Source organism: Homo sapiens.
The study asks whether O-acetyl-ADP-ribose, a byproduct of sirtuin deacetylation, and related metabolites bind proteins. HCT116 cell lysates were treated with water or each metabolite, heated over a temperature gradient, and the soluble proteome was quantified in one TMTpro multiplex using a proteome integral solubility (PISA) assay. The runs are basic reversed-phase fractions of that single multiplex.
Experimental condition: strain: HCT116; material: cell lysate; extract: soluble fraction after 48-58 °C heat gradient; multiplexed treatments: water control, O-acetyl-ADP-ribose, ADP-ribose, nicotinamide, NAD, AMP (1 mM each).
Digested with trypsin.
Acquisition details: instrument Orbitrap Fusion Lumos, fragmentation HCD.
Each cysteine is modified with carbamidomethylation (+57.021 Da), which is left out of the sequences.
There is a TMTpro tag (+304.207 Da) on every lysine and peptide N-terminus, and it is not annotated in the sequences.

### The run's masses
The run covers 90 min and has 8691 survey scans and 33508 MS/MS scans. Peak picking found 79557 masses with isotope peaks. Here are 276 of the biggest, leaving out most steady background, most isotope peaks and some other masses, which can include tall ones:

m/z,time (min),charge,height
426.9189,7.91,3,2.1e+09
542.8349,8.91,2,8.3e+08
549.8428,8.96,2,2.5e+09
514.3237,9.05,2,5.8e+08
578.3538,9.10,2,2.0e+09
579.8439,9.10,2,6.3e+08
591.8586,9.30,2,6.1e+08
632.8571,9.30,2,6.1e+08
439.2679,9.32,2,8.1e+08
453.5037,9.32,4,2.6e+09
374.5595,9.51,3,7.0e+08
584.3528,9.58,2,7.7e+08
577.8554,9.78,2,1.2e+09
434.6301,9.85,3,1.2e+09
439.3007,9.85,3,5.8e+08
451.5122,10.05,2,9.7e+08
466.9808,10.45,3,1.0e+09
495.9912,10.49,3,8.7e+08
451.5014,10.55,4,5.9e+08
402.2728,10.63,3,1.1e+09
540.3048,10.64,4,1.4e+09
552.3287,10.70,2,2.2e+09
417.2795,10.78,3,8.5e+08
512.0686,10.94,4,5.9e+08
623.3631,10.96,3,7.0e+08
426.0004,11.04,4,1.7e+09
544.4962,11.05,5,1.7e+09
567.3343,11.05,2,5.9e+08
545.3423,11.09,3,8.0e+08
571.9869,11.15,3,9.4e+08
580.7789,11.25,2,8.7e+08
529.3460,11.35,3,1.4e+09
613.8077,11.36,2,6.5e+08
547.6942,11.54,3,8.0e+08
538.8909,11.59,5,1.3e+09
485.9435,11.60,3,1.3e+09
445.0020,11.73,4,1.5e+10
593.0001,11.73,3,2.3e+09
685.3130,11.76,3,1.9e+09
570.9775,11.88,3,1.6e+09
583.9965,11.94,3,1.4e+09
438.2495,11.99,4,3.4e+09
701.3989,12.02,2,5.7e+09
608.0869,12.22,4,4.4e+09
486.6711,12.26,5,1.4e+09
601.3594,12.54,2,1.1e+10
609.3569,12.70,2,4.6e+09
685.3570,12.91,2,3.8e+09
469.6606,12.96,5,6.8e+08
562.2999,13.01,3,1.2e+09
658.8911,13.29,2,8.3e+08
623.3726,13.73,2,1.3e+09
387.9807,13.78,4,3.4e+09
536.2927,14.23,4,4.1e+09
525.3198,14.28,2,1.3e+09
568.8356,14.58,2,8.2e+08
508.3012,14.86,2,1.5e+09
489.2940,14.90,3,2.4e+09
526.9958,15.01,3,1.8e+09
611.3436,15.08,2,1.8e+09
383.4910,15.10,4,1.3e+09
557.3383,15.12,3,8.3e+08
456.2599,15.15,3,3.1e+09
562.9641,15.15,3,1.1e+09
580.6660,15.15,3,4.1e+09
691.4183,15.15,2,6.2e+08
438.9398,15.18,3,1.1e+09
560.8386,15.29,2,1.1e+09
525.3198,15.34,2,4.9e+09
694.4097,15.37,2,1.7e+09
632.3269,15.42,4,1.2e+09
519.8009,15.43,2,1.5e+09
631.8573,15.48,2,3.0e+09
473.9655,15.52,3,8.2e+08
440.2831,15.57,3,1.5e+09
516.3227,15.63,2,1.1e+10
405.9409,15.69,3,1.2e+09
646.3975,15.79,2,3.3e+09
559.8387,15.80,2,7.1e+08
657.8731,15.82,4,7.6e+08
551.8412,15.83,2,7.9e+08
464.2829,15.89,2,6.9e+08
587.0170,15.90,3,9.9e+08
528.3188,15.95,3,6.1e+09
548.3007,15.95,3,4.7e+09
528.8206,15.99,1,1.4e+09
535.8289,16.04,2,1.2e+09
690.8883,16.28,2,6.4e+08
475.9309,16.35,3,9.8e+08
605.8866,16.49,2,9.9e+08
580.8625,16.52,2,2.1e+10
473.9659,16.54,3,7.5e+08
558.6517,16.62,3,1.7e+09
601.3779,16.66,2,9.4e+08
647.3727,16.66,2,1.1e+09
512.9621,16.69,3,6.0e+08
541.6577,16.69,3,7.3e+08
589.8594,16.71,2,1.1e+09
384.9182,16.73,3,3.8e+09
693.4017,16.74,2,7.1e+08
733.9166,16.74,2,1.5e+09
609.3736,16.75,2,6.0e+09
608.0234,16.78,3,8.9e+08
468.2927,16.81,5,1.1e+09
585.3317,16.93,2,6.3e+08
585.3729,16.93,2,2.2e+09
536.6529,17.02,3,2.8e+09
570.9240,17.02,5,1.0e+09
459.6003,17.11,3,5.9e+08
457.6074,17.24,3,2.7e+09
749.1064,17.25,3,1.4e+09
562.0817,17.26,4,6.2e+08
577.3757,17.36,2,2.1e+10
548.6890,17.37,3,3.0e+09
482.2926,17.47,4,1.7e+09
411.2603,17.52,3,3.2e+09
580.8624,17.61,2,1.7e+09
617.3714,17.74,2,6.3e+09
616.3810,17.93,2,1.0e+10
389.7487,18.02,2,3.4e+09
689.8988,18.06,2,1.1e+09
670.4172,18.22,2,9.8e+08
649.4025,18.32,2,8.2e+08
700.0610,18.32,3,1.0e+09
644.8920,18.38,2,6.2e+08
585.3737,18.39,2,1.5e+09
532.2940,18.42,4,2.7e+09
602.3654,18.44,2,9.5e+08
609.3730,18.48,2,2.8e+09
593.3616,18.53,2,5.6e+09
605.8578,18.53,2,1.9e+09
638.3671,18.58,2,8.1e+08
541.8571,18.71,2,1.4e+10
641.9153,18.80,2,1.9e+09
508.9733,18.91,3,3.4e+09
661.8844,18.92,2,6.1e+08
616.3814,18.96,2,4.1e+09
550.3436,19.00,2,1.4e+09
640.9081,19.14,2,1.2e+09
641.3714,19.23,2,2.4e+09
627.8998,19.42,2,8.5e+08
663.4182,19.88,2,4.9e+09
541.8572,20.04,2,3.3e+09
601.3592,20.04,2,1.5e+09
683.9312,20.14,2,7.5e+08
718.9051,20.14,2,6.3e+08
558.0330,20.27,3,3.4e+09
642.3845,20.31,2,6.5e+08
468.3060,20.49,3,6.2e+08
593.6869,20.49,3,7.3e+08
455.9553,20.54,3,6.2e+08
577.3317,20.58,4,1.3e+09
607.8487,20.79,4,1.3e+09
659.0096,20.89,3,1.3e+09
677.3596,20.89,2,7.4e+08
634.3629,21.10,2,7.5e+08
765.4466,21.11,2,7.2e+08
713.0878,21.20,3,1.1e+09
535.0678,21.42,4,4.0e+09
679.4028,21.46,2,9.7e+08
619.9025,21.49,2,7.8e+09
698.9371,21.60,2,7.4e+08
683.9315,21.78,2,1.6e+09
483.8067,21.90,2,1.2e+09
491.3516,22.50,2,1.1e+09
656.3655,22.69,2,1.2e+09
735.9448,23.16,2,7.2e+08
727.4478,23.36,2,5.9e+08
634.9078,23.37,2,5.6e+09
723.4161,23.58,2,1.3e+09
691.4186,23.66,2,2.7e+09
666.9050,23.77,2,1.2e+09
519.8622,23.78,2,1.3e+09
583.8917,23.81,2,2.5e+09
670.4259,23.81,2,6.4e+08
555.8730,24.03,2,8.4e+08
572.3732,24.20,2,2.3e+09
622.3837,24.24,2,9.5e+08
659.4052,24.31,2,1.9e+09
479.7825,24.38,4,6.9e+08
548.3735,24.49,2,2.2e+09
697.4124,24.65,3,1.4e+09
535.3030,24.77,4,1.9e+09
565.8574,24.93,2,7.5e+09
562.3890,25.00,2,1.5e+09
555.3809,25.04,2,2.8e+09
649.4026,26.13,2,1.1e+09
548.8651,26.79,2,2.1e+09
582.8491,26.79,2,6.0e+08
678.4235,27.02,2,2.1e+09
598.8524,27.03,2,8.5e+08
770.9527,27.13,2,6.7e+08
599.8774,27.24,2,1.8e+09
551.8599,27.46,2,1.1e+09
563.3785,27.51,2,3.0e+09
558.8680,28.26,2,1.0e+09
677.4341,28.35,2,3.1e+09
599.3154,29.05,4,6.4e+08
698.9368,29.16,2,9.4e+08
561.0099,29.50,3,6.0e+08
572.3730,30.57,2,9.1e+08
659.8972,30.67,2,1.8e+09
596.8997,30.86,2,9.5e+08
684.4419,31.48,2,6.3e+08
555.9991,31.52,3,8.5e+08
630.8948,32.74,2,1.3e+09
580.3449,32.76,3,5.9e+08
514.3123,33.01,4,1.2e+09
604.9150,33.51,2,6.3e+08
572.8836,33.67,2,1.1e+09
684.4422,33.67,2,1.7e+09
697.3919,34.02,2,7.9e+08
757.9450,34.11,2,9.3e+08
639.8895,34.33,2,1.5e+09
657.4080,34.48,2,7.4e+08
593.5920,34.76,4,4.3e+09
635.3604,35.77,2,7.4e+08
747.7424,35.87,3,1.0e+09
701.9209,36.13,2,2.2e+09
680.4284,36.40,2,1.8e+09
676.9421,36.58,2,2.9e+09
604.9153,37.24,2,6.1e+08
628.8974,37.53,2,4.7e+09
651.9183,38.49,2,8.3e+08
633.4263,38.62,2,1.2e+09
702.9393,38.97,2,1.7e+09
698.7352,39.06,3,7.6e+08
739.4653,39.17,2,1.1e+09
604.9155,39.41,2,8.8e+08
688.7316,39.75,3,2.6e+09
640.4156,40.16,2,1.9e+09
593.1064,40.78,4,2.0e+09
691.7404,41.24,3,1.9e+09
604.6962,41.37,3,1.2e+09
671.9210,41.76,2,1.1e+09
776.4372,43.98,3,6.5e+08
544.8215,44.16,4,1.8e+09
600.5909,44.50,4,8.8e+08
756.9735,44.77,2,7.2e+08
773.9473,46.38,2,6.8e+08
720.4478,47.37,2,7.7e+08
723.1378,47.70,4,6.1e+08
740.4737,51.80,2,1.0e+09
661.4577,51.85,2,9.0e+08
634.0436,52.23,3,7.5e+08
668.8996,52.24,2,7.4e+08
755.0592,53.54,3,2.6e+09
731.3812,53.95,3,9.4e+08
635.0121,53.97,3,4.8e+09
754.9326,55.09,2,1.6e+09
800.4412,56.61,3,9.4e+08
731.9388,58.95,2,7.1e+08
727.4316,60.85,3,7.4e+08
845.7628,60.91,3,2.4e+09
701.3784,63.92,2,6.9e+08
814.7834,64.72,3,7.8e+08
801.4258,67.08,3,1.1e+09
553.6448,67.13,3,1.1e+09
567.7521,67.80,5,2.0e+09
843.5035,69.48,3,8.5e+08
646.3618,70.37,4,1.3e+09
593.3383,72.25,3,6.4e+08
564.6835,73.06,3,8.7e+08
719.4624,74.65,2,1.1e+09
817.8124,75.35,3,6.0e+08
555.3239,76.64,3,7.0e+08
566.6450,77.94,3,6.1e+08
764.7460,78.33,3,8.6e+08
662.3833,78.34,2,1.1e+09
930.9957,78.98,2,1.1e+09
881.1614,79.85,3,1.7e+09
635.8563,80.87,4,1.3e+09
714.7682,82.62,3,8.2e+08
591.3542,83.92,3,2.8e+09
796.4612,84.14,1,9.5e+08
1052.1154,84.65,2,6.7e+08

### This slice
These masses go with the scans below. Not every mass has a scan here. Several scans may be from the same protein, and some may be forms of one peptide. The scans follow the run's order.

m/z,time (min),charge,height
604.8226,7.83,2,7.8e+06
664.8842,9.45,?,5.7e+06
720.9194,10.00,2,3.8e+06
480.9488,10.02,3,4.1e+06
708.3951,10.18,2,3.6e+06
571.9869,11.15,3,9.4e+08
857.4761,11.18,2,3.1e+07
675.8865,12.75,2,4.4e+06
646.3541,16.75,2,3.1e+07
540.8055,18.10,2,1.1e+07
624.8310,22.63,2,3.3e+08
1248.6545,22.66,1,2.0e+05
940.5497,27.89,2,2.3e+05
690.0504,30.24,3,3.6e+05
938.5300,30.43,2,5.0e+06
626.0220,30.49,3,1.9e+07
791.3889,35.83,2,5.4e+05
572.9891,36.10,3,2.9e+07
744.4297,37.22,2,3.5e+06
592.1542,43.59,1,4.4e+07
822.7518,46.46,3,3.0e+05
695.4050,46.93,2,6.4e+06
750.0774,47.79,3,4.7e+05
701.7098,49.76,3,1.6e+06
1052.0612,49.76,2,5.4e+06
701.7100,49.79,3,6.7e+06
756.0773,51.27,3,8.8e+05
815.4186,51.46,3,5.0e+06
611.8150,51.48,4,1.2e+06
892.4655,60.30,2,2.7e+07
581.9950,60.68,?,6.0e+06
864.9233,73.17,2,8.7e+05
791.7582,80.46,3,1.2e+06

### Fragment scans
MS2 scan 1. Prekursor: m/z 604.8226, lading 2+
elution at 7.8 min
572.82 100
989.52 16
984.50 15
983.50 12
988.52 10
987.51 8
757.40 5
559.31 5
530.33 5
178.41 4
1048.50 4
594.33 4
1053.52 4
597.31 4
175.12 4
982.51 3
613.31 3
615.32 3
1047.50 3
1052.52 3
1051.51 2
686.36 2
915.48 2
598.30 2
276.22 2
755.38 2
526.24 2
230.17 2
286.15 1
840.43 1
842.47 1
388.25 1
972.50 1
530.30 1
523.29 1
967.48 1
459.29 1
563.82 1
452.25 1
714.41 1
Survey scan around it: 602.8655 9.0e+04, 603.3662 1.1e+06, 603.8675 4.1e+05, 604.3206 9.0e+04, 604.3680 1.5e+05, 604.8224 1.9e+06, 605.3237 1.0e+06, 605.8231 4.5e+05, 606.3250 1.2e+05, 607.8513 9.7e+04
Match: M[+15.9949]AAPSQQR (good, 90%)
From: Cytosolic iron-sulfur assembly component 3 (CIAO3, Q9H6Q4)
Explained peaks: 175.12 = y1+, 615.32 = y5+, 686.36 = y6+, 757.40 = y7+, 452.25 = b1+, 523.29 = b2+, 594.33 = b3+, 286.15 = y2-NH3+, 597.31 = y5-H2O+, 598.30 = y5-NH3+, 459.29 = b2-CH4SO+, 530.33 = b3-CH4SO+, 714.41 = b5-CH4SO+, 842.47 = b6-CH4SO+, 572.82 = precursor-CH4SO++

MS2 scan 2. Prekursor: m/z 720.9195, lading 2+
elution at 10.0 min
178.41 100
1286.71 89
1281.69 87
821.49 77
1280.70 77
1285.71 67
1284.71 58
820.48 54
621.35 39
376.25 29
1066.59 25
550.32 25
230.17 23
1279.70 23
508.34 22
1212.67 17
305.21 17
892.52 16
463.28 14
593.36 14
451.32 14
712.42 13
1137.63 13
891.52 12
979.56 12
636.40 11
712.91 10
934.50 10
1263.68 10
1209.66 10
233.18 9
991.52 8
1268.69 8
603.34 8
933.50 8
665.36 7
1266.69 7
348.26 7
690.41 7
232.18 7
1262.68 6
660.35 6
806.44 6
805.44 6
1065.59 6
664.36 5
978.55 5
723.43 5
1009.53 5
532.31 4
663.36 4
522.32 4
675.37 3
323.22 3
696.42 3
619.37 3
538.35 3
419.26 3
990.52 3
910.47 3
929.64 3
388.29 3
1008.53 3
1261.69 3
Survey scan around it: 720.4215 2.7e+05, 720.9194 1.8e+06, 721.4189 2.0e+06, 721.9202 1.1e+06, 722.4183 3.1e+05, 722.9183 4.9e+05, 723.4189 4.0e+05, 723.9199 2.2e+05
Match: ASSAPSQGK (firm, 99%)
From: [F-actin]-monooxygenase MICAL3 (MICAL3, Q7RTP6)
Explained peaks: 451.32 = y1+, 508.34 = y2+, 636.40 = y3+, 723.43 = y4+, 820.48 = y5+, 891.52 = y6+, 978.55 = y7+, 1065.59 = y8+, 376.25 = b1+, 463.28 = b2+, 550.32 = b3+, 621.35 = b4+, 805.44 = b6+, 933.50 = b7+, 990.52 = b8+, 619.37 = y3-NH3+, 532.31 = b3-H2O+, 603.34 = b4-H2O+, 348.26 = a1+, 522.32 = a3+, 593.36 = a4+, 305.21 = tag ion, 806.44 = b6+ isotope

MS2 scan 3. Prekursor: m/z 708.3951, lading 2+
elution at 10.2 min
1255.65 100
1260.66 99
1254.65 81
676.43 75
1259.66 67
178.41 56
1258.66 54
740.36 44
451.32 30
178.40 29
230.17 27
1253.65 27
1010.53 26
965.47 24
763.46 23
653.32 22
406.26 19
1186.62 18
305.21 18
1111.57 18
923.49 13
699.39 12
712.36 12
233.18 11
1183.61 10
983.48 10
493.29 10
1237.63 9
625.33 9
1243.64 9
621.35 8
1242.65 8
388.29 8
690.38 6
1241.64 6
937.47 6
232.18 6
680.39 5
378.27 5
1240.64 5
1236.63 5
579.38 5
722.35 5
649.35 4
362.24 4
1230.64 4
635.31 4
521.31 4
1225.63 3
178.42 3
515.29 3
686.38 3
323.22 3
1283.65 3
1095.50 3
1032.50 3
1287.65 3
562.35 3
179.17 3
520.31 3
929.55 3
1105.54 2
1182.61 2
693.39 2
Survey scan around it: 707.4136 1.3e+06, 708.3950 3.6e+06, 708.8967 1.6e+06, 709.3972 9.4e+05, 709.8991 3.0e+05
Match: TSCSPQK (firm, 99%)
From: MICAL-like protein 2 (MICALL2, Q8IY33) (or a close relative)
Explained peaks: 451.32 = y1+, 579.38 = y2+, 676.43 = y3+, 763.46 = y4+, 923.49 = y5+, 1010.53 = y6+, 406.26 = b1+, 493.29 = b2+, 653.32 = b3+, 740.36 = b4+, 965.47 = b6+, 562.35 = y2-NH3+, 635.31 = b3-H2O+, 722.35 = b4-H2O+, 378.27 = a1+, 625.33 = a3+, 712.36 = a4+, 937.47 = a6+, 699.39 = precursor-H2O++, 305.21 = tag ion

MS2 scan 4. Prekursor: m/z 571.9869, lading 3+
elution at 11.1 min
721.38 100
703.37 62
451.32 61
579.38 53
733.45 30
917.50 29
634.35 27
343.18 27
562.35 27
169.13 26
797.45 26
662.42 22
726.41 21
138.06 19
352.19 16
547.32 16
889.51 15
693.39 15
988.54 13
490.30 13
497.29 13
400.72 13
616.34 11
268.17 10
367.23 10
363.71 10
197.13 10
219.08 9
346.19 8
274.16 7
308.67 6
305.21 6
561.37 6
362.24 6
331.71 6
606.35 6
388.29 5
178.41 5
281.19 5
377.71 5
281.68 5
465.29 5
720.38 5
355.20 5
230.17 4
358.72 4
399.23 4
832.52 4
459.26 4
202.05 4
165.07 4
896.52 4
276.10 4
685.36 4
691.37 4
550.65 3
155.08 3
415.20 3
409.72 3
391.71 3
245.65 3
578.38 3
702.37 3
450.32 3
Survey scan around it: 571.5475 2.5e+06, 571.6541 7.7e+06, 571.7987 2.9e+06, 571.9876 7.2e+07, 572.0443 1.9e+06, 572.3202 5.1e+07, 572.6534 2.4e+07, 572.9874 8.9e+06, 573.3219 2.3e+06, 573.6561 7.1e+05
Match: GQGSSPVAM[+15.9949]QK (firm, 99%)
From: Vinculin (VCL, P18206)
Explained peaks: 451.32 = y1+, 579.38 = y2+, 726.41 = y3+, 363.71 = y3++, 797.45 = y4+, 399.23 = y4++, 896.52 = y5+, 497.29 = y6++, 362.24 = b1+, 490.30 = b2+, 547.32 = b3+, 634.35 = b4+, 721.38 = b5+, 917.50 = b7+, 988.54 = b8+, 561.37 = y2-H2O+, 562.35 = y2-NH3+, 281.68 = y2-NH3++, 662.42 = y3-CH4SO+, 331.71 = y3-CH4SO++, 355.20 = y3-NH3++, 733.45 = y4-CH4SO+, 367.23 = y4-CH4SO++, 832.52 = y5-CH4SO+, 465.29 = y6-CH4SO++, 616.34 = b4-H2O+, 703.37 = b5-H2O+, 606.35 = a4+, 693.39 = a5+, 889.51 = a7+, 550.65 = precursor-CH4SO+++, 169.13 = int. PV-CO, 197.13 = int. PV, 219.08 = int. AM[+15.9949], 268.17 = int. PVA, 276.10 = int. M[+15.9949]Q, 415.20 = int. PVAM[+15.9949], 305.21 = tag ion

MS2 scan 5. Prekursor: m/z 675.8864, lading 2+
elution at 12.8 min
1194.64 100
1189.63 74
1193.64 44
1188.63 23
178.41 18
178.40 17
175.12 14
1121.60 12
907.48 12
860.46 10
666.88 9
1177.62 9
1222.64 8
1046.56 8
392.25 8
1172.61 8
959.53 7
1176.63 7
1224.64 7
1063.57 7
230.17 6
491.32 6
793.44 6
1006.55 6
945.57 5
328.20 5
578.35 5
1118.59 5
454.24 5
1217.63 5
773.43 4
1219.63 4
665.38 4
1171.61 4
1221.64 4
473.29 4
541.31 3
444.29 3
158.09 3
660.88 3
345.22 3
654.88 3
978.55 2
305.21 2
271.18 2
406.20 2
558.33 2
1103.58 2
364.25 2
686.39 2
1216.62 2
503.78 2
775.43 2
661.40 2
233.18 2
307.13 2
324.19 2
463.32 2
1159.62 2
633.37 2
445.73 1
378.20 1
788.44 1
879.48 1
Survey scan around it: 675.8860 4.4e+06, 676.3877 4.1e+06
Match: SVSSQNVGLR (firm, 99%)
From: Importin-5 (IPO5, O00410)
Explained peaks: 175.12 = y1+, 345.22 = y3+, 444.29 = y4+, 558.33 = y5+, 686.39 = y6+, 773.43 = y7+, 860.46 = y8+, 959.53 = y9+, 392.25 = b1+, 491.32 = b2+, 578.35 = b3+, 665.38 = b4+, 793.44 = b5+, 907.48 = b6+, 1006.55 = b7+, 1063.57 = b8+, 158.09 = y1-NH3+, 271.18 = y2-NH3+, 328.20 = y3-NH3+, 541.31 = y5-NH3+, 775.43 = b5-H2O+, 1159.62 = b9-NH3+, 364.25 = a1+, 463.32 = a2+, 879.48 = a6+, 978.55 = a7+, 666.88 = precursor-H2O++, 305.21 = tag ion

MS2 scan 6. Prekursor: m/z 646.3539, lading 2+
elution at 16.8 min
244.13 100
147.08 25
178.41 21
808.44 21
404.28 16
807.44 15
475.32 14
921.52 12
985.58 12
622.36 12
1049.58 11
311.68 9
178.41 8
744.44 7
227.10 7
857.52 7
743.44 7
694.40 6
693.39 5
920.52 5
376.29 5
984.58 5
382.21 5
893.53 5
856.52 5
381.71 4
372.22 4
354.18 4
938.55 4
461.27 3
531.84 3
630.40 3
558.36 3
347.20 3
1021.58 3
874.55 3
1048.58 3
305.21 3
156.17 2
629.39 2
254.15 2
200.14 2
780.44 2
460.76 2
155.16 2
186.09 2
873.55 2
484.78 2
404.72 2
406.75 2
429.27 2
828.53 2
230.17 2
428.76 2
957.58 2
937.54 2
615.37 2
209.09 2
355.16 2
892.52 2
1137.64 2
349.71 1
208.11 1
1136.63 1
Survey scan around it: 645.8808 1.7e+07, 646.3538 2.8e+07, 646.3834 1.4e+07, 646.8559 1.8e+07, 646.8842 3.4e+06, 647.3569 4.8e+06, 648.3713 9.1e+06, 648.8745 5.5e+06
Match: VAM[+15.9949]ANIQPQ (firm, 99%)
From: Vinculin (VCL, P18206)
Explained peaks: 147.08 = y1+, 244.13 = y2+, 404.28 = b1+, 475.32 = b2+, 622.36 = b3+, 693.39 = b4+, 807.44 = b5+, 920.52 = b6+, 1048.58 = b7+, 227.10 = y2-NH3+, 354.18 = y3-H2O+, 355.16 = y3-NH3+, 558.36 = b3-CH4SO+, 629.39 = b4-CH4SO+, 743.44 = b5-CH4SO+, 856.52 = b6-CH4SO+, 984.58 = b7-CH4SO+, 376.29 = a1+, 892.52 = a6+, 186.09 = int. AN, 305.21 = tag ion

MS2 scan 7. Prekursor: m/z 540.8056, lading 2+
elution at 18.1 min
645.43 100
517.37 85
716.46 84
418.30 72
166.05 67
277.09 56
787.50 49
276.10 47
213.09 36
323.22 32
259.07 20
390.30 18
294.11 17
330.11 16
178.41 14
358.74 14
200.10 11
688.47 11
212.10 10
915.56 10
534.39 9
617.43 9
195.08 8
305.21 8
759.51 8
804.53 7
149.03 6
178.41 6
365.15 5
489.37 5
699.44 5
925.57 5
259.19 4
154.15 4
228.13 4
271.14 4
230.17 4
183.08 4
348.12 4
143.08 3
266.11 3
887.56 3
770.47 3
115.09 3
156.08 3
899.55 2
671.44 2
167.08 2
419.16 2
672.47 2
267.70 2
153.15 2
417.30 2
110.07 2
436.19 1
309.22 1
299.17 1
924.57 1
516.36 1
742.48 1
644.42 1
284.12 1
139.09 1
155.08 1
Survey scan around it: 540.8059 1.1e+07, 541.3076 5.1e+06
Match: LVQAAQM[+15.9949] (firm, 99%)
From: Vinculin (VCL, P18206)
Explained peaks: 166.05 = y1+, 294.11 = y2+, 365.15 = y3+, 436.19 = y4+, 418.30 = b1+, 517.37 = b2+, 645.43 = b3+, 716.46 = b4+, 787.50 = b5+, 915.56 = b6+, 276.10 = y2-H2O+, 277.09 = y2-NH3+, 348.12 = y3-NH3+, 419.16 = y4-NH3+, 699.44 = b4-NH3+, 770.47 = b5-NH3+, 390.30 = a1+, 489.37 = a2+, 617.43 = a3+, 688.47 = a4+, 759.51 = a5+, 887.56 = a6+, 115.09 = int. AA-CO, 143.08 = int. AA, 200.10 = int. QA, 228.13 = int. VQ, 271.14 = int. QAA, 299.17 = int. VQA, 305.21 = tag ion

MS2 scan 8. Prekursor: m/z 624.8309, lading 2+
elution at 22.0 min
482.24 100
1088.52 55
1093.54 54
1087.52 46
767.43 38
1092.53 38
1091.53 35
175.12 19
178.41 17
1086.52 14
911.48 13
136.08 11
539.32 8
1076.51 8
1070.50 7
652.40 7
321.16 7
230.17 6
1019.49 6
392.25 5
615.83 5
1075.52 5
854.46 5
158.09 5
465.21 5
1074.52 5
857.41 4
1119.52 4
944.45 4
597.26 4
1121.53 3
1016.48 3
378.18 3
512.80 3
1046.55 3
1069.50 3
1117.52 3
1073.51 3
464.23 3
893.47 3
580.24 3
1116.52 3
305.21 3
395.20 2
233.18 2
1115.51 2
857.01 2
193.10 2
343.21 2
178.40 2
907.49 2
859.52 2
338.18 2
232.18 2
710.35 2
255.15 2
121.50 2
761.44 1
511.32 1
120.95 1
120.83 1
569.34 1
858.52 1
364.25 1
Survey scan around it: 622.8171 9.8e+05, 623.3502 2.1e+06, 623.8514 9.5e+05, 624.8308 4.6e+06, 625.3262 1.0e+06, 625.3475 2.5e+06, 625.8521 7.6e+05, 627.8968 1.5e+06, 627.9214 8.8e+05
Match: SFLDSGYR (firm, 99%)
From: Vinculin (VCL, P18206)
Explained peaks: 175.12 = y1+, 338.18 = y2+, 395.20 = y3+, 482.24 = y4+, 597.26 = y5+, 710.35 = y6+, 857.41 = y7+, 392.25 = b1+, 539.32 = b2+, 652.40 = b3+, 767.43 = b4+, 854.46 = b5+, 911.48 = b6+, 158.09 = y1-NH3+, 321.16 = y2-NH3+, 378.18 = y3-NH3+, 464.23 = y4-H2O+, 465.21 = y4-NH3+, 580.24 = y5-NH3+, 893.47 = b6-H2O+, 364.25 = a1+, 511.32 = a2+, 615.83 = precursor-H2O++, 136.08 = immonium Y, 305.21 = tag ion

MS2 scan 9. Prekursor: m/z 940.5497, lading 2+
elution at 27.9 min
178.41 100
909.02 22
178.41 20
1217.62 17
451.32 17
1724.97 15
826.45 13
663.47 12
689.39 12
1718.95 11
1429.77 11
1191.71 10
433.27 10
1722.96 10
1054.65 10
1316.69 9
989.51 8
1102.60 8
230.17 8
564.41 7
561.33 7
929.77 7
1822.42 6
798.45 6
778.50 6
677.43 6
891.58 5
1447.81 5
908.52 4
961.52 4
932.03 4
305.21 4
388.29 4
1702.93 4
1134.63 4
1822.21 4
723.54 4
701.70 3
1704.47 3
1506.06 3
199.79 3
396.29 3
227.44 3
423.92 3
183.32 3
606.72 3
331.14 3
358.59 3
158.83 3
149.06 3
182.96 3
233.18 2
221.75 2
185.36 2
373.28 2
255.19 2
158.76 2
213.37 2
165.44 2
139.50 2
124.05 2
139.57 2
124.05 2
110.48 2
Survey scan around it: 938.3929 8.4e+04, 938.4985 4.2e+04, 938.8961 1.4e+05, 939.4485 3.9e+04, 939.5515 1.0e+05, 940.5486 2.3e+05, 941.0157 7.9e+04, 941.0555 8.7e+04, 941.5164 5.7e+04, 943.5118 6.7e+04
Match: QQQHYLDVIK (firm, 99%)
From: Importin-5 (IPO5, O00410)
Explained peaks: 451.32 = y1+, 564.41 = y2+, 663.47 = y3+, 778.50 = y4+, 891.58 = y5+, 1054.65 = y6+, 1191.71 = y7+, 433.27 = b1+, 561.33 = b2+, 689.39 = b3+, 826.45 = b4+, 989.51 = b5+, 1102.60 = b6+, 1217.62 = b7+, 1316.69 = b8+, 1429.77 = b9+, 798.45 = a4+, 961.52 = a5+, 932.03 = precursor-NH3++, 305.21 = tag ion

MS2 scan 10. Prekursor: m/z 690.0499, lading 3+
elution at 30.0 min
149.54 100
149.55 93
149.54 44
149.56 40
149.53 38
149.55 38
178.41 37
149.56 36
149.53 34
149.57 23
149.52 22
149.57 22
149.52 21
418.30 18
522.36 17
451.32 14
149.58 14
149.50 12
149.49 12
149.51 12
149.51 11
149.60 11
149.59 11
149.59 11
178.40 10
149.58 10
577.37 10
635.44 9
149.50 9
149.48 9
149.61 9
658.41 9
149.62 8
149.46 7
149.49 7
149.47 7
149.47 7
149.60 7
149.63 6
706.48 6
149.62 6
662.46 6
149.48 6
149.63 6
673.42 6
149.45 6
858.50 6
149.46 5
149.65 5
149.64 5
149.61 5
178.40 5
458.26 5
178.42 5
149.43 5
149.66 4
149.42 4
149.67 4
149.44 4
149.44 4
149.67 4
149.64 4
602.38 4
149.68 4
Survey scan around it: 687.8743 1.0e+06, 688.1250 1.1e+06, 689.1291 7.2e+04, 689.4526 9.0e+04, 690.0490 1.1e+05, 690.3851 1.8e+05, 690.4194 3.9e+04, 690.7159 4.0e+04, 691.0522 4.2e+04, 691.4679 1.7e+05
Match: LPSAGQGANDM[+15.9949]ALAK (good, 90%)
From: Cytospin-A (SPECC1L, Q69YQ0)
Explained peaks: 451.32 = y1+, 522.36 = y2+, 635.44 = y3+, 706.48 = y4+, 418.30 = b1+, 602.38 = b3+, 673.42 = b4+, 858.50 = b6+

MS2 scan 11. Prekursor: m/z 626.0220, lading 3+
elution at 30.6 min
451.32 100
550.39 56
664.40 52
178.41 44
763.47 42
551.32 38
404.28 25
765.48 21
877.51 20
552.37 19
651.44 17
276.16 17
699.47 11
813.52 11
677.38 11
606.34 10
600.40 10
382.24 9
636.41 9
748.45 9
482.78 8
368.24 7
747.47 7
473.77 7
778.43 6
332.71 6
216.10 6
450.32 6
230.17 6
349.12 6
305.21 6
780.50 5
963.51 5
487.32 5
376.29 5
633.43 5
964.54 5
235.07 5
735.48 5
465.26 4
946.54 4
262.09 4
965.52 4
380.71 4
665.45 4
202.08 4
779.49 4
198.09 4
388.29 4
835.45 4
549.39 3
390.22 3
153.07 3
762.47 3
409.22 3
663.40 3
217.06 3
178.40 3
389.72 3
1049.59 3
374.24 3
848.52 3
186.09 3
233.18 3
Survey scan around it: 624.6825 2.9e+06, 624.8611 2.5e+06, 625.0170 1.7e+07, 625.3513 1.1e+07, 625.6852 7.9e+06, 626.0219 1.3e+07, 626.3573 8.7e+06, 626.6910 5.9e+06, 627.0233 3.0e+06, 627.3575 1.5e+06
Match: VM[+15.9949]LVNSM[+15.9949]NTVK (firm, 99%)
From: Vinculin (VCL, P18206)
Explained peaks: 451.32 = y1+, 550.39 = y2+, 651.44 = y3+, 765.48 = y4+, 404.28 = b1+, 551.32 = b2+, 664.40 = b3+, 763.47 = b4+, 877.51 = b5+, 964.54 = b6+, 633.43 = y3-H2O+, 747.47 = y4-H2O+, 748.45 = y4-NH3+, 374.24 = y4-H2O++, 848.52 = y5-CH4SO+, 1049.59 = y7-CH4SO+, 487.32 = b2-CH4SO+, 600.40 = b3-CH4SO+, 699.47 = b4-CH4SO+, 813.52 = b5-CH4SO+, 946.54 = b6-H2O+, 376.29 = a1+, 636.41 = a3+, 735.48 = a4+, 198.09 = int. NT-H2O, 202.08 = int. NS, 216.10 = int. NT, 217.06 = int. SM[+15.9949]-H2O, 235.07 = int. SM[+15.9949], 262.09 = int. M[+15.9949]N, 349.12 = int. NSM[+15.9949], 305.21 = tag ion

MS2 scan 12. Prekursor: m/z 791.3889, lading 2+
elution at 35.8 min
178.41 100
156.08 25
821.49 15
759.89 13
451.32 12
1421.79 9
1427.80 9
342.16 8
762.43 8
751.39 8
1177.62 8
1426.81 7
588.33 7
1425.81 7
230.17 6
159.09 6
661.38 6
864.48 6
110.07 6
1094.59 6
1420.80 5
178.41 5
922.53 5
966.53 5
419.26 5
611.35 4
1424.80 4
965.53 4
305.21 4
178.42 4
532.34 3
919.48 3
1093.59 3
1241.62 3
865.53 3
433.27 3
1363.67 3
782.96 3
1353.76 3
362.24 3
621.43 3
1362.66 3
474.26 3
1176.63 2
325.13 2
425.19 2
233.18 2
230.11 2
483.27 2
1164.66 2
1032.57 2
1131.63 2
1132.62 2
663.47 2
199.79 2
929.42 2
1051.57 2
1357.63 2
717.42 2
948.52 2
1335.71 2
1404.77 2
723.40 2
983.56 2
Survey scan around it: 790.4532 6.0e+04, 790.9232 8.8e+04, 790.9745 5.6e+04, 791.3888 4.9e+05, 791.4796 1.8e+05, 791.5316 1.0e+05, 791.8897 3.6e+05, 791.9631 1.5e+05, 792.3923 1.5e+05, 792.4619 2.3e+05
Match: GPEYLTQM[+15.9949]WH (firm, 99%)
From: Importin-5 (IPO5, O00410)
Explained peaks: 156.08 = y1+, 342.16 = y2+, 362.24 = b1+, 588.33 = b3+, 751.39 = b4+, 864.48 = b5+, 965.53 = b6+, 1093.59 = b7+, 425.19 = y3-CH4SO+, 1176.63 = b8-CH4SO+, 723.40 = a4+, 110.07 = immonium H, 159.09 = immonium W, 305.21 = tag ion, 966.53 = b6+ isotope

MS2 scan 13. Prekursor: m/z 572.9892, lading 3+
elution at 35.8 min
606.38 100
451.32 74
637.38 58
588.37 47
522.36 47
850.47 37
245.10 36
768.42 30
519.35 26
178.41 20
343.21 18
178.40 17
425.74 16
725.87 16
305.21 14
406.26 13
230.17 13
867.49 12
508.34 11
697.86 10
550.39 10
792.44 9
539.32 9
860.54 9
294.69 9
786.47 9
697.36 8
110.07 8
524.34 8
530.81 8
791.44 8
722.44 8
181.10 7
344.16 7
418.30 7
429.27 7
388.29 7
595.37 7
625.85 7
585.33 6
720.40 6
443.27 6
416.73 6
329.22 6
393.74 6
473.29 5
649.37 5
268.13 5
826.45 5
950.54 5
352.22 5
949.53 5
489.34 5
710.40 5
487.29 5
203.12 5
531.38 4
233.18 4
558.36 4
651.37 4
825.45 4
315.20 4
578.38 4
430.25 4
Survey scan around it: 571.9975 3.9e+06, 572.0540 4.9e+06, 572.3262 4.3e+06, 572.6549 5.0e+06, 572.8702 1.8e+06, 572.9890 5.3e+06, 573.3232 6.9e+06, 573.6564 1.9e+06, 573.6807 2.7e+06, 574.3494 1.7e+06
Match: TISPM[+15.9949]VMDAK (firm, 99%)
From: Vinculin (VCL, P18206)
Explained peaks: 451.32 = y1+, 522.36 = y2+, 637.38 = y3+, 768.42 = y4+, 867.49 = y5+, 406.26 = b1+, 519.35 = b2+, 606.38 = b3+, 850.47 = b5+, 949.53 = b6+, 425.74 = y5-NH3++, 950.54 = y6-CH4SO+, 588.37 = b3-H2O+, 786.47 = b5-CH4SO+, 578.38 = a3+, 245.10 = int. PM[+15.9949], 344.16 = int. PM[+15.9949]V, 305.21 = tag ion
Probable co-eluting peptide: IACAAVDCVK, charge 3, m/z 572.32; its peaks: 489.34 = b2+, 550.39 = y2+, 649.37 = b3+, 720.40 = b4+, 791.44 = b5+, 825.45 = y4+

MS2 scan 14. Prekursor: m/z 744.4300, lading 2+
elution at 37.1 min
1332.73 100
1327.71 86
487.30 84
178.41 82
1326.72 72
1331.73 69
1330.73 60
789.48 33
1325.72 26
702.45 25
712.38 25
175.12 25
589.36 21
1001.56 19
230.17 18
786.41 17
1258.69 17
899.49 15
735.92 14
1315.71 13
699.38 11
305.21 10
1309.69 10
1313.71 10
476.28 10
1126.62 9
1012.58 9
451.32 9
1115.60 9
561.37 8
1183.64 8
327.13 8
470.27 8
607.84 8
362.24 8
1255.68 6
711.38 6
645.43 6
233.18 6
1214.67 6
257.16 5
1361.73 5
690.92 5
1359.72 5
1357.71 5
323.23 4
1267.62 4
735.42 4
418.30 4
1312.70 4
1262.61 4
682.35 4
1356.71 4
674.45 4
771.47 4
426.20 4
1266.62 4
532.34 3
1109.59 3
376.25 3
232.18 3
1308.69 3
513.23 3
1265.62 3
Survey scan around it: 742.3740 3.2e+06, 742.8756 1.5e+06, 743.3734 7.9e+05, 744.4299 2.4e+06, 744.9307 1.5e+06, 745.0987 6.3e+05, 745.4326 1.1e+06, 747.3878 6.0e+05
Match: GNLLSPDNVVR (firm, 99%)
From: Importin-5 (IPO5, O00410)
Explained peaks: 175.12 = y1+, 487.30 = y4+, 699.38 = y6+, 786.41 = y7+, 899.49 = y8+, 1012.58 = y9+, 1126.62 = y10+, 362.24 = b1+, 476.28 = b2+, 589.36 = b3+, 702.45 = b4+, 789.48 = b5+, 1001.56 = b7+, 1115.60 = b8+, 1214.67 = b9+, 257.16 = y2-NH3+, 470.27 = y4-NH3+, 682.35 = y6-NH3+, 1109.59 = y10-NH3+, 771.47 = b5-H2O+, 561.37 = a3+, 674.45 = a4+, 735.42 = precursor-H2O++, 735.92 = precursor-NH3++, 327.13 = int. PDN, 426.20 = int. PDNV, 305.21 = tag ion

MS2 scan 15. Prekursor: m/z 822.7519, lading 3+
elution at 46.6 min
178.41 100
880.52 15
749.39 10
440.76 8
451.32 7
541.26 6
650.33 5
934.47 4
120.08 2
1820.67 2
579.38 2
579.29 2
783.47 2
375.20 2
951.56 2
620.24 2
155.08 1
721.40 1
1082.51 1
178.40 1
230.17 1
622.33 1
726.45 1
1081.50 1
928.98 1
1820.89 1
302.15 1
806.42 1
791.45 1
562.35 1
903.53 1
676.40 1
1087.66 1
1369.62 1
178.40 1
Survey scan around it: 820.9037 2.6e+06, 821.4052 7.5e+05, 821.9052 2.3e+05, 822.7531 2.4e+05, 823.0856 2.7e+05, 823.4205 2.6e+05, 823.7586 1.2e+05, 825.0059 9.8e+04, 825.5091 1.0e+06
Match: CNAVGQM[+15.9949]ATDFAPGFQK (firm, 99%)
From: Importin-5 (IPO5, O00410)
Explained peaks: 451.32 = y1+, 579.38 = y2+, 726.45 = y3+, 783.47 = y4+, 880.52 = y5+, 440.76 = y5++, 951.56 = y6+, 579.29 = b2+, 650.33 = b3+, 749.39 = b4+, 806.42 = b5+, 934.47 = b6+, 1081.50 = b7+, 562.35 = y2-NH3+, 622.33 = a3+, 721.40 = a4+, 302.15 = int. PGF, 120.08 = immonium F, 1082.51 = b7+ isotope

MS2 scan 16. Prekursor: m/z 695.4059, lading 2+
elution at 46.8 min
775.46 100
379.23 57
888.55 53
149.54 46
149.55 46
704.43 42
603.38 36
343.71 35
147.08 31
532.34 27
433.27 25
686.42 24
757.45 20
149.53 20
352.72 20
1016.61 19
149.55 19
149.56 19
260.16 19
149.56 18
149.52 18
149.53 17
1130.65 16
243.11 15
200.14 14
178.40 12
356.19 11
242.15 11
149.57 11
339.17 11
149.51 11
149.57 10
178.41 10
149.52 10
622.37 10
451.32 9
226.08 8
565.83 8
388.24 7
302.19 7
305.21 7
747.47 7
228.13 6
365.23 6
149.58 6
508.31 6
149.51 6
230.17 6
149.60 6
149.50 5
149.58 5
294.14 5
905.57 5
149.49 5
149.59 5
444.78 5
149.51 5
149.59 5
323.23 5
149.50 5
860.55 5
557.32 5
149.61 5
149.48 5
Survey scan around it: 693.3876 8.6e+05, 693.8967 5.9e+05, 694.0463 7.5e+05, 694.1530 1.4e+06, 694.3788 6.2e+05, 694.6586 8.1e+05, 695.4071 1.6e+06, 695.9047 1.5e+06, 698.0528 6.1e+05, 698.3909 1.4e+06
Match: QVATALQNLQ (firm, 99%)
From: Vinculin (VCL, P18206)
Explained peaks: 147.08 = y1+, 260.16 = y2+, 433.27 = b1+, 532.34 = b2+, 603.38 = b3+, 704.43 = b4+, 775.46 = b5+, 888.55 = b6+, 1016.61 = b7+, 1130.65 = b8+, 242.15 = y2-H2O+, 356.19 = y3-H2O+, 686.42 = b4-H2O+, 757.45 = b5-H2O+, 747.47 = a5+, 860.55 = a6+, 305.21 = tag ion

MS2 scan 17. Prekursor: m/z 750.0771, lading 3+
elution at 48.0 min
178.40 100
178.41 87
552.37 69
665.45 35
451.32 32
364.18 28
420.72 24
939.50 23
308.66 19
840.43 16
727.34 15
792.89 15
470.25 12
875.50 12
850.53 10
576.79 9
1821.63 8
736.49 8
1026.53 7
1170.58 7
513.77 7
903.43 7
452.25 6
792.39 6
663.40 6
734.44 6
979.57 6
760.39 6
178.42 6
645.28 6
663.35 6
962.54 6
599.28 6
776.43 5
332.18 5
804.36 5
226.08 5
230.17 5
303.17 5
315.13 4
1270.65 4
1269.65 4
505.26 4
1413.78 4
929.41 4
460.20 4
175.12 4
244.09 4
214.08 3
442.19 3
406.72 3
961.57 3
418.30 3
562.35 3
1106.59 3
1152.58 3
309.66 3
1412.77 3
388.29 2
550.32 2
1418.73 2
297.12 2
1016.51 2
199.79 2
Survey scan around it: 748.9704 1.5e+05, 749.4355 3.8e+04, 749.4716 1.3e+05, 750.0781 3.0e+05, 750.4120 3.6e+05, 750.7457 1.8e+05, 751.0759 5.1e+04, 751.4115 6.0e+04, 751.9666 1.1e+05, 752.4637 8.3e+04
Match: M[+15.9949]M[+15.9949]QLVSSGVENALTK (firm, 99%)
From: Perilipin-2 (PLIN2, Q99541)
Explained peaks: 451.32 = y1+, 552.37 = y2+, 665.45 = y3+, 736.49 = y4+, 850.53 = y5+, 979.57 = y6+, 452.25 = b1+, 599.28 = b2+, 727.34 = b3+, 840.43 = b4+, 939.50 = b5+, 1026.53 = b6+, 1170.58 = b8+, 1269.65 = b9+, 961.57 = y6-H2O+, 663.35 = b3-CH4SO+, 776.43 = b4-CH4SO+, 875.50 = b5-CH4SO+, 962.54 = b6-CH4SO+, 1106.59 = b8-CH4SO+, 1152.58 = b8-H2O+, 297.12 = int. ENA-H2O, 315.13 = int. ENA, 1270.65 = b9+ isotope

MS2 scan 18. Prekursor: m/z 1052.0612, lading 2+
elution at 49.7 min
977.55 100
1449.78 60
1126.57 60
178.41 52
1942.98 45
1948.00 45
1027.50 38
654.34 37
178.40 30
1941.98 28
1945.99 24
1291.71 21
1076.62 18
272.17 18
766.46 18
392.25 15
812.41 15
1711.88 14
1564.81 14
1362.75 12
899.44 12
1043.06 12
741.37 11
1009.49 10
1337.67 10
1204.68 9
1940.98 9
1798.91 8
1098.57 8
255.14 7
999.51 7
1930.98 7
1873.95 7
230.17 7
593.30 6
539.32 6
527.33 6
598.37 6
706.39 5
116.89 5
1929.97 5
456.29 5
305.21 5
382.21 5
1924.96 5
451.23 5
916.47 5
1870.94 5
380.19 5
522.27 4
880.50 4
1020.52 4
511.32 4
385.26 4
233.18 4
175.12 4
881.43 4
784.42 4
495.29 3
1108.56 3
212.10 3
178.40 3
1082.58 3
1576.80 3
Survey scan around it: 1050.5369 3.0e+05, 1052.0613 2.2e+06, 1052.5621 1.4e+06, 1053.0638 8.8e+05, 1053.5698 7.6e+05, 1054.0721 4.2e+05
Match: SFDSASQVPNPAAAAIPR (firm, 99%)
From: Cytospin-A (SPECC1L, Q69YQ0)
Explained peaks: 175.12 = y1+, 272.17 = y2+, 385.26 = y3+, 456.29 = y4+, 527.33 = y5+, 598.37 = y6+, 766.46 = y8+, 880.50 = y9+, 977.55 = y10+, 1076.62 = y11+, 1204.68 = y12+, 1291.71 = y13+, 1362.75 = y14+, 1449.78 = y15+, 1564.81 = y16+, 1711.88 = y17+, 392.25 = b1+, 539.32 = b2+, 654.34 = b3+, 741.37 = b4+, 812.41 = b5+, 899.44 = b6+, 1027.50 = b7+, 1126.57 = b8+, 1337.67 = b10+, 1576.80 = b13+, 255.14 = y2-NH3+, 881.43 = b6-H2O+, 1009.49 = b7-H2O+, 1108.56 = b8-H2O+, 511.32 = a2+, 784.42 = a5+, 999.51 = a7+, 1098.57 = a8+, 1043.06 = precursor-H2O++, 212.10 = int. PN, 380.19 = int. PNPA, 382.21 = int. PAAAA, 451.23 = int. PNPAA, 495.29 = int. PAAAAI, 522.27 = int. PNPAAA, 305.21 = tag ion

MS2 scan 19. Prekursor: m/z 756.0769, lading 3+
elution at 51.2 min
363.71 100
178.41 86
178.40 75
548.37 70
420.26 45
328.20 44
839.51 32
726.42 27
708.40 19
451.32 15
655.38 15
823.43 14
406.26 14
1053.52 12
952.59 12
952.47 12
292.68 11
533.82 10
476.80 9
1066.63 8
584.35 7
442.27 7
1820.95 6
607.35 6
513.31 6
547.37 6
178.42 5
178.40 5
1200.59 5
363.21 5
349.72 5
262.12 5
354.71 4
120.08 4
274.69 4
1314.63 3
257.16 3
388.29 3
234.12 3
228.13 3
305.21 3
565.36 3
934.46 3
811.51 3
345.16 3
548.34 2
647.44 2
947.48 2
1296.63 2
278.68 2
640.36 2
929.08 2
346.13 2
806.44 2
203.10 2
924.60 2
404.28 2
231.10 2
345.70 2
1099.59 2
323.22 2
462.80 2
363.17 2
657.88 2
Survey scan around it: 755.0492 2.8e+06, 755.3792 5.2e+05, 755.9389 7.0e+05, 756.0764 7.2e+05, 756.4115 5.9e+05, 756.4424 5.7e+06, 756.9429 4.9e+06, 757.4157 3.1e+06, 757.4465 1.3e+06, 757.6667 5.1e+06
Match: HAAAALINFTEDCPK (firm, 99%)
From: Importin-5 (IPO5, O00410)
Explained peaks: 451.32 = y1+, 548.37 = y2+, 274.69 = y2++, 708.40 = y3+, 354.71 = y3++, 823.43 = y4+, 952.47 = y5+, 1053.52 = y6+, 1200.59 = y7+, 1314.63 = y8+, 442.27 = b1+, 513.31 = b2+, 257.16 = b2++, 584.35 = b3+, 292.68 = b3++, 655.38 = b4+, 328.20 = b4++, 726.42 = b5+, 363.71 = b5++, 839.51 = b6+, 420.26 = b6++, 952.59 = b7+, 476.80 = b7++, 1066.63 = b8+, 533.82 = b8++, 607.35 = b9++, 657.88 = b10++, 934.46 = y5-H2O+, 1296.63 = y8-H2O+, 811.51 = a6+, 924.60 = a7+, 203.10 = int. TE-CO, 228.13 = int. IN, 231.10 = int. TE, 234.12 = int. NF-CO, 262.12 = int. NF, 345.16 = int. NFT-H2O, 346.13 = int. TED, 363.17 = int. NFT, 120.08 = immonium F, 305.21 = tag ion

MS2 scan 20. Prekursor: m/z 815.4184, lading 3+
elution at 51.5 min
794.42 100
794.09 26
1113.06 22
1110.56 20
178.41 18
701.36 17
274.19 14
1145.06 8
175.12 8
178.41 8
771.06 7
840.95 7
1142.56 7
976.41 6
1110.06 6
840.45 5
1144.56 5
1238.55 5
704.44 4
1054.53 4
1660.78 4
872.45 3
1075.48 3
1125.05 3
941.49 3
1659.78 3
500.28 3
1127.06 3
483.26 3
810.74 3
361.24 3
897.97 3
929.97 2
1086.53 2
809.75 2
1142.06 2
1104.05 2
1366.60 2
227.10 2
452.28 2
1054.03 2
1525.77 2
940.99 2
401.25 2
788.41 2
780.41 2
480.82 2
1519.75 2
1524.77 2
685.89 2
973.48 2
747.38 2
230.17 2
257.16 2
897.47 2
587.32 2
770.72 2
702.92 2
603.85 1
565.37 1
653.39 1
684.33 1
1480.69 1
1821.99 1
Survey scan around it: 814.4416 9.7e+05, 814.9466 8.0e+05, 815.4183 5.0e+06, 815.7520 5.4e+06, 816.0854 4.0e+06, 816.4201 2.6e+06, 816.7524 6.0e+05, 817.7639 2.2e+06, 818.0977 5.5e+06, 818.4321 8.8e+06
Match: FLRPM[+15.9949]LQYVCDNSPEVR (firm, 98%)
From: Importin-5 (IPO5, O00410)
Explained peaks: 175.12 = y1+, 274.19 = y2+, 500.28 = y4+, 587.32 = y5+, 701.36 = y6+, 976.41 = y8+, 1075.48 = y9+, 1238.55 = y10+, 1366.60 = y11+, 452.28 = b1+, 565.37 = b2+, 361.24 = b3++, 603.85 = b7++, 872.45 = b11++, 257.16 = y2-NH3+, 483.26 = y4-NH3+, 684.33 = y6-NH3+, 1659.78 = y14-CH4SO+, 704.44 = b3-NH3+, 401.25 = b4-NH3++, 1127.06 = b16-NH3++, 794.09 = precursor-CH4SO+++, 809.75 = precursor-NH3+++, 1660.78 = y14-CH4SO+ isotope

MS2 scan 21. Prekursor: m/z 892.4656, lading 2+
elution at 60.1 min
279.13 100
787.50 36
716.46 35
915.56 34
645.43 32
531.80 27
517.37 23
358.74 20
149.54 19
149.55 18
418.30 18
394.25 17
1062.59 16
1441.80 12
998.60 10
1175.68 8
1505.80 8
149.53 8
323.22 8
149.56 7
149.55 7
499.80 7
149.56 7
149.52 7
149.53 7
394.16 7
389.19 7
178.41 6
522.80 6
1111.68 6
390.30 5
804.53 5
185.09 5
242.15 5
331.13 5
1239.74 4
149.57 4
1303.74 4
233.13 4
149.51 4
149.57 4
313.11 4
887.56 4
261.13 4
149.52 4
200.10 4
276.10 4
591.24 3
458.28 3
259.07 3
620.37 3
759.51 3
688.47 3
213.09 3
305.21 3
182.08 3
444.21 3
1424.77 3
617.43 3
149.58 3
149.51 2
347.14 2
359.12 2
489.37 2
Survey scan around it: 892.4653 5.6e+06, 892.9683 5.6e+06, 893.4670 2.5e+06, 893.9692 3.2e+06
Compared with scan 7, the neutral mass is about 703.32 Da heavier. Recurring here: scan 7's b1+, b2+, b3+, b4+, b5+ and b6+.
Match: LVQAAQM[+15.9949]LQSDPY (firm, 99%)
From: Vinculin (VCL, P18206)
Explained peaks: 182.08 = y1+, 279.13 = y2+, 394.16 = y3+, 418.30 = b1+, 517.37 = b2+, 645.43 = b3+, 716.46 = b4+, 787.50 = b5+, 915.56 = b6+, 1062.59 = b7+, 1175.68 = b8+, 1303.74 = b9+, 1505.80 = b11+, 591.24 = y5-H2O+, 998.60 = b7-CH4SO+, 1111.68 = b8-CH4SO+, 1239.74 = b9-CH4SO+, 1441.80 = b11-CH4SO+, 390.30 = a1+, 489.37 = a2+, 617.43 = a3+, 688.47 = a4+, 759.51 = a5+, 887.56 = a6+, 185.09 = int. DP-CO, 200.10 = int. QA, 213.09 = int. DP, 233.13 = int. M[+15.9949]L-CO, 242.15 = int. LQ, 261.13 = int. M[+15.9949]L, 276.10 = int. QM[+15.9949], 313.11 = int. QSD-H2O, 331.13 = int. QSD, 347.14 = int. AQM[+15.9949], 389.19 = int. QM[+15.9949]L, 444.21 = int. LQSD, 305.21 = tag ion

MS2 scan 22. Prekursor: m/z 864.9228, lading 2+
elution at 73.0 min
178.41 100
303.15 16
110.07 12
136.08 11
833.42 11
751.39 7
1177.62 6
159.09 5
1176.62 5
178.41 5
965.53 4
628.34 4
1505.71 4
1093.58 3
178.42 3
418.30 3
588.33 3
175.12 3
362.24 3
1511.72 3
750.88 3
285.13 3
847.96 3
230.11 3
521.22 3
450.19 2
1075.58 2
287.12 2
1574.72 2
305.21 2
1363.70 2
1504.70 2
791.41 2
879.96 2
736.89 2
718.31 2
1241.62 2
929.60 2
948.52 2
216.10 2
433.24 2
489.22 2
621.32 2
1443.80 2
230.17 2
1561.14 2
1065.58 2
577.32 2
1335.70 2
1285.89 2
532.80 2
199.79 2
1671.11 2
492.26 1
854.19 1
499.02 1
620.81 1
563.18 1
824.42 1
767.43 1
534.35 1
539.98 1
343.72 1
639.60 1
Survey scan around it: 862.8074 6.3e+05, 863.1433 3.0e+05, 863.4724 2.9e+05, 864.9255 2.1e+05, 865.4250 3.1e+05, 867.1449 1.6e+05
Relative to scan 12, this peptide measures about 147.07 Da heavier. Recurring here: scan 12's b1+, b3+, b4+, b6+ and b7+. Shifted by that mass: that scan's y1+ to 303.15 (y2+ here), y2+ to 489.22 (y3+ here).
Match: GPEYLTQM[+15.9949]WHF (firm, 99%)
From: Importin-5 (IPO5, O00410)
Explained peaks: 303.15 = y2+, 489.22 = y3+, 362.24 = b1+, 588.33 = b3+, 751.39 = b4+, 965.53 = b6+, 1093.58 = b7+, 285.13 = y2-H2O+, 1075.58 = b7-H2O+, 1176.62 = b8-CH4SO+, 110.07 = immonium H, 136.08 = immonium Y, 159.09 = immonium W, 305.21 = tag ion, 1177.62 = b8-CH4SO+ isotope

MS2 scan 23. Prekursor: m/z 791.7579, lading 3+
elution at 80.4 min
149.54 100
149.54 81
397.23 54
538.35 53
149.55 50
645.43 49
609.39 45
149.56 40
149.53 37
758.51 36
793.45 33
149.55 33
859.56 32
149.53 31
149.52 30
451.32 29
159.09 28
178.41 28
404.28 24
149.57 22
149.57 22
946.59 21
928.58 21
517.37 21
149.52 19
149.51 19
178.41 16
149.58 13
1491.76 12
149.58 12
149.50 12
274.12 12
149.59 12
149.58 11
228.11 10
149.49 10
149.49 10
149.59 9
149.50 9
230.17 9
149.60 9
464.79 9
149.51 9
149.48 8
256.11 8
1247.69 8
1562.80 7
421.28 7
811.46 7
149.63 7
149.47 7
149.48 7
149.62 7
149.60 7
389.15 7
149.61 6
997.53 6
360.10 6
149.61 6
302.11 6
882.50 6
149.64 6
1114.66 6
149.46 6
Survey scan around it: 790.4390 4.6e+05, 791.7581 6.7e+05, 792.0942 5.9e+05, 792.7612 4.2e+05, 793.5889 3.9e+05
Match: VLQLTSWDEDAW[+15.9949]ASK (good, 90%)
From: Vinculin (VCL, P18206)
Explained peaks: 451.32 = y1+, 538.35 = y2+, 609.39 = y3+, 811.46 = y4+, 882.50 = y5+, 997.53 = y6+, 404.28 = b1+, 517.37 = b2+, 645.43 = b3+, 758.51 = b4+, 859.56 = b5+, 946.59 = b6+, 1247.69 = b8+, 1491.76 = b10+, 1562.80 = b11+, 793.45 = y4-H2O+, 397.23 = y4-H2O++, 928.58 = b6-H2O+, 1114.66 = b7-H2O+, 360.10 = int. DED, 389.15 = int. SWD, 159.09 = immonium W

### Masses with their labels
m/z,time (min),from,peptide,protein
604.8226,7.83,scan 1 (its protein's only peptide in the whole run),M[+15.9949]AAPSQQR,CIAO3 (rests on one peptide)
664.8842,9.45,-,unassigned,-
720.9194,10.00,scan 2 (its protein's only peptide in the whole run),ASSAPSQGK,MICAL3 (rests on one peptide)
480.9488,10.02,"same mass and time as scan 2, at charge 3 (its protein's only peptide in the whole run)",ASSAPSQGK,MICAL3 (rests on one peptide)
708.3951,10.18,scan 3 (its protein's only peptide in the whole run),TSCSPQK,MICALL2 (or a close relative) (rests on one peptide)
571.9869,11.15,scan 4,GQGSSPVAM[+15.9949]QK,VCL
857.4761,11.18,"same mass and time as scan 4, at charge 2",GQGSSPVAM[+15.9949]QK,VCL
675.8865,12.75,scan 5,SVSSQNVGLR,IPO5
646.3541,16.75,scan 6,VAM[+15.9949]ANIQPQ,VCL
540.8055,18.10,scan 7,LVQAAQM[+15.9949],VCL
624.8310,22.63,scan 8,SFLDSGYR,VCL
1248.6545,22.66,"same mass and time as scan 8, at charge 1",SFLDSGYR,VCL
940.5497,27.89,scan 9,QQQHYLDVIK,IPO5
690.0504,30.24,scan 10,LPSAGQGANDM[+15.9949]ALAK,SPECC1L
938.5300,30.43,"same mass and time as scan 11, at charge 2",VM[+15.9949]LVNSM[+15.9949]NTVK,VCL
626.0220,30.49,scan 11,VM[+15.9949]LVNSM[+15.9949]NTVK,VCL
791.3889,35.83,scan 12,GPEYLTQM[+15.9949]WH,IPO5
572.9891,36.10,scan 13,TISPM[+15.9949]VMDAK,VCL
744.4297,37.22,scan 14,GNLLSPDNVVR,IPO5
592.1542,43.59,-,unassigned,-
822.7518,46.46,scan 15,CNAVGQM[+15.9949]ATDFAPGFQK,IPO5
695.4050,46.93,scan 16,QVATALQNLQ,VCL
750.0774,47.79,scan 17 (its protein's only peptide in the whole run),M[+15.9949]M[+15.9949]QLVSSGVENALTK,PLIN2 (rests on one peptide)
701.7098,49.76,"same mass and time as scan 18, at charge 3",SFDSASQVPNPAAAAIPR,SPECC1L
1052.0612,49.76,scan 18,SFDSASQVPNPAAAAIPR,SPECC1L
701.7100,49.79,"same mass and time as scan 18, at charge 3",SFDSASQVPNPAAAAIPR,SPECC1L
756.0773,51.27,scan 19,HAAAALINFTEDCPK,IPO5
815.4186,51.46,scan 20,FLRPM[+15.9949]LQYVCDNSPEVR,IPO5
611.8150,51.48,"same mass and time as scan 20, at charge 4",FLRPM[+15.9949]LQYVCDNSPEVR,IPO5
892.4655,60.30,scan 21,LVQAAQM[+15.9949]LQSDPY,VCL
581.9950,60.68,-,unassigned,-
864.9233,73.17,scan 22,GPEYLTQM[+15.9949]WHF,IPO5
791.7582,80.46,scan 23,VLQLTSWDEDAW[+15.9949]ASK,VCL

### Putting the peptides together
- Scans 4, 6, 7, 8, 11, 13, 16, 21 and 23: 9 peptides of Vinculin (VCL, P18206). These scans cover residues 88-100, 189-199, 247-261, 342-352, 465-474, 739-747, 793-802 and 816-823 of its 1134 residues.
- Scans 5, 9, 12, 14, 15, 19, 20 and 22: 8 peptides of Importin-5 (IPO5, O00410). These scans cover residues 16-26, 139-148, 165-174, 420-436, 461-475, 738-748 and 906-922 of its 1097 residues.
- Scans 10 and 18: 2 peptides of Cytospin-A (SPECC1L, Q69YQ0). These scans cover residues 138-152 and 847-864 of its 1117 residues.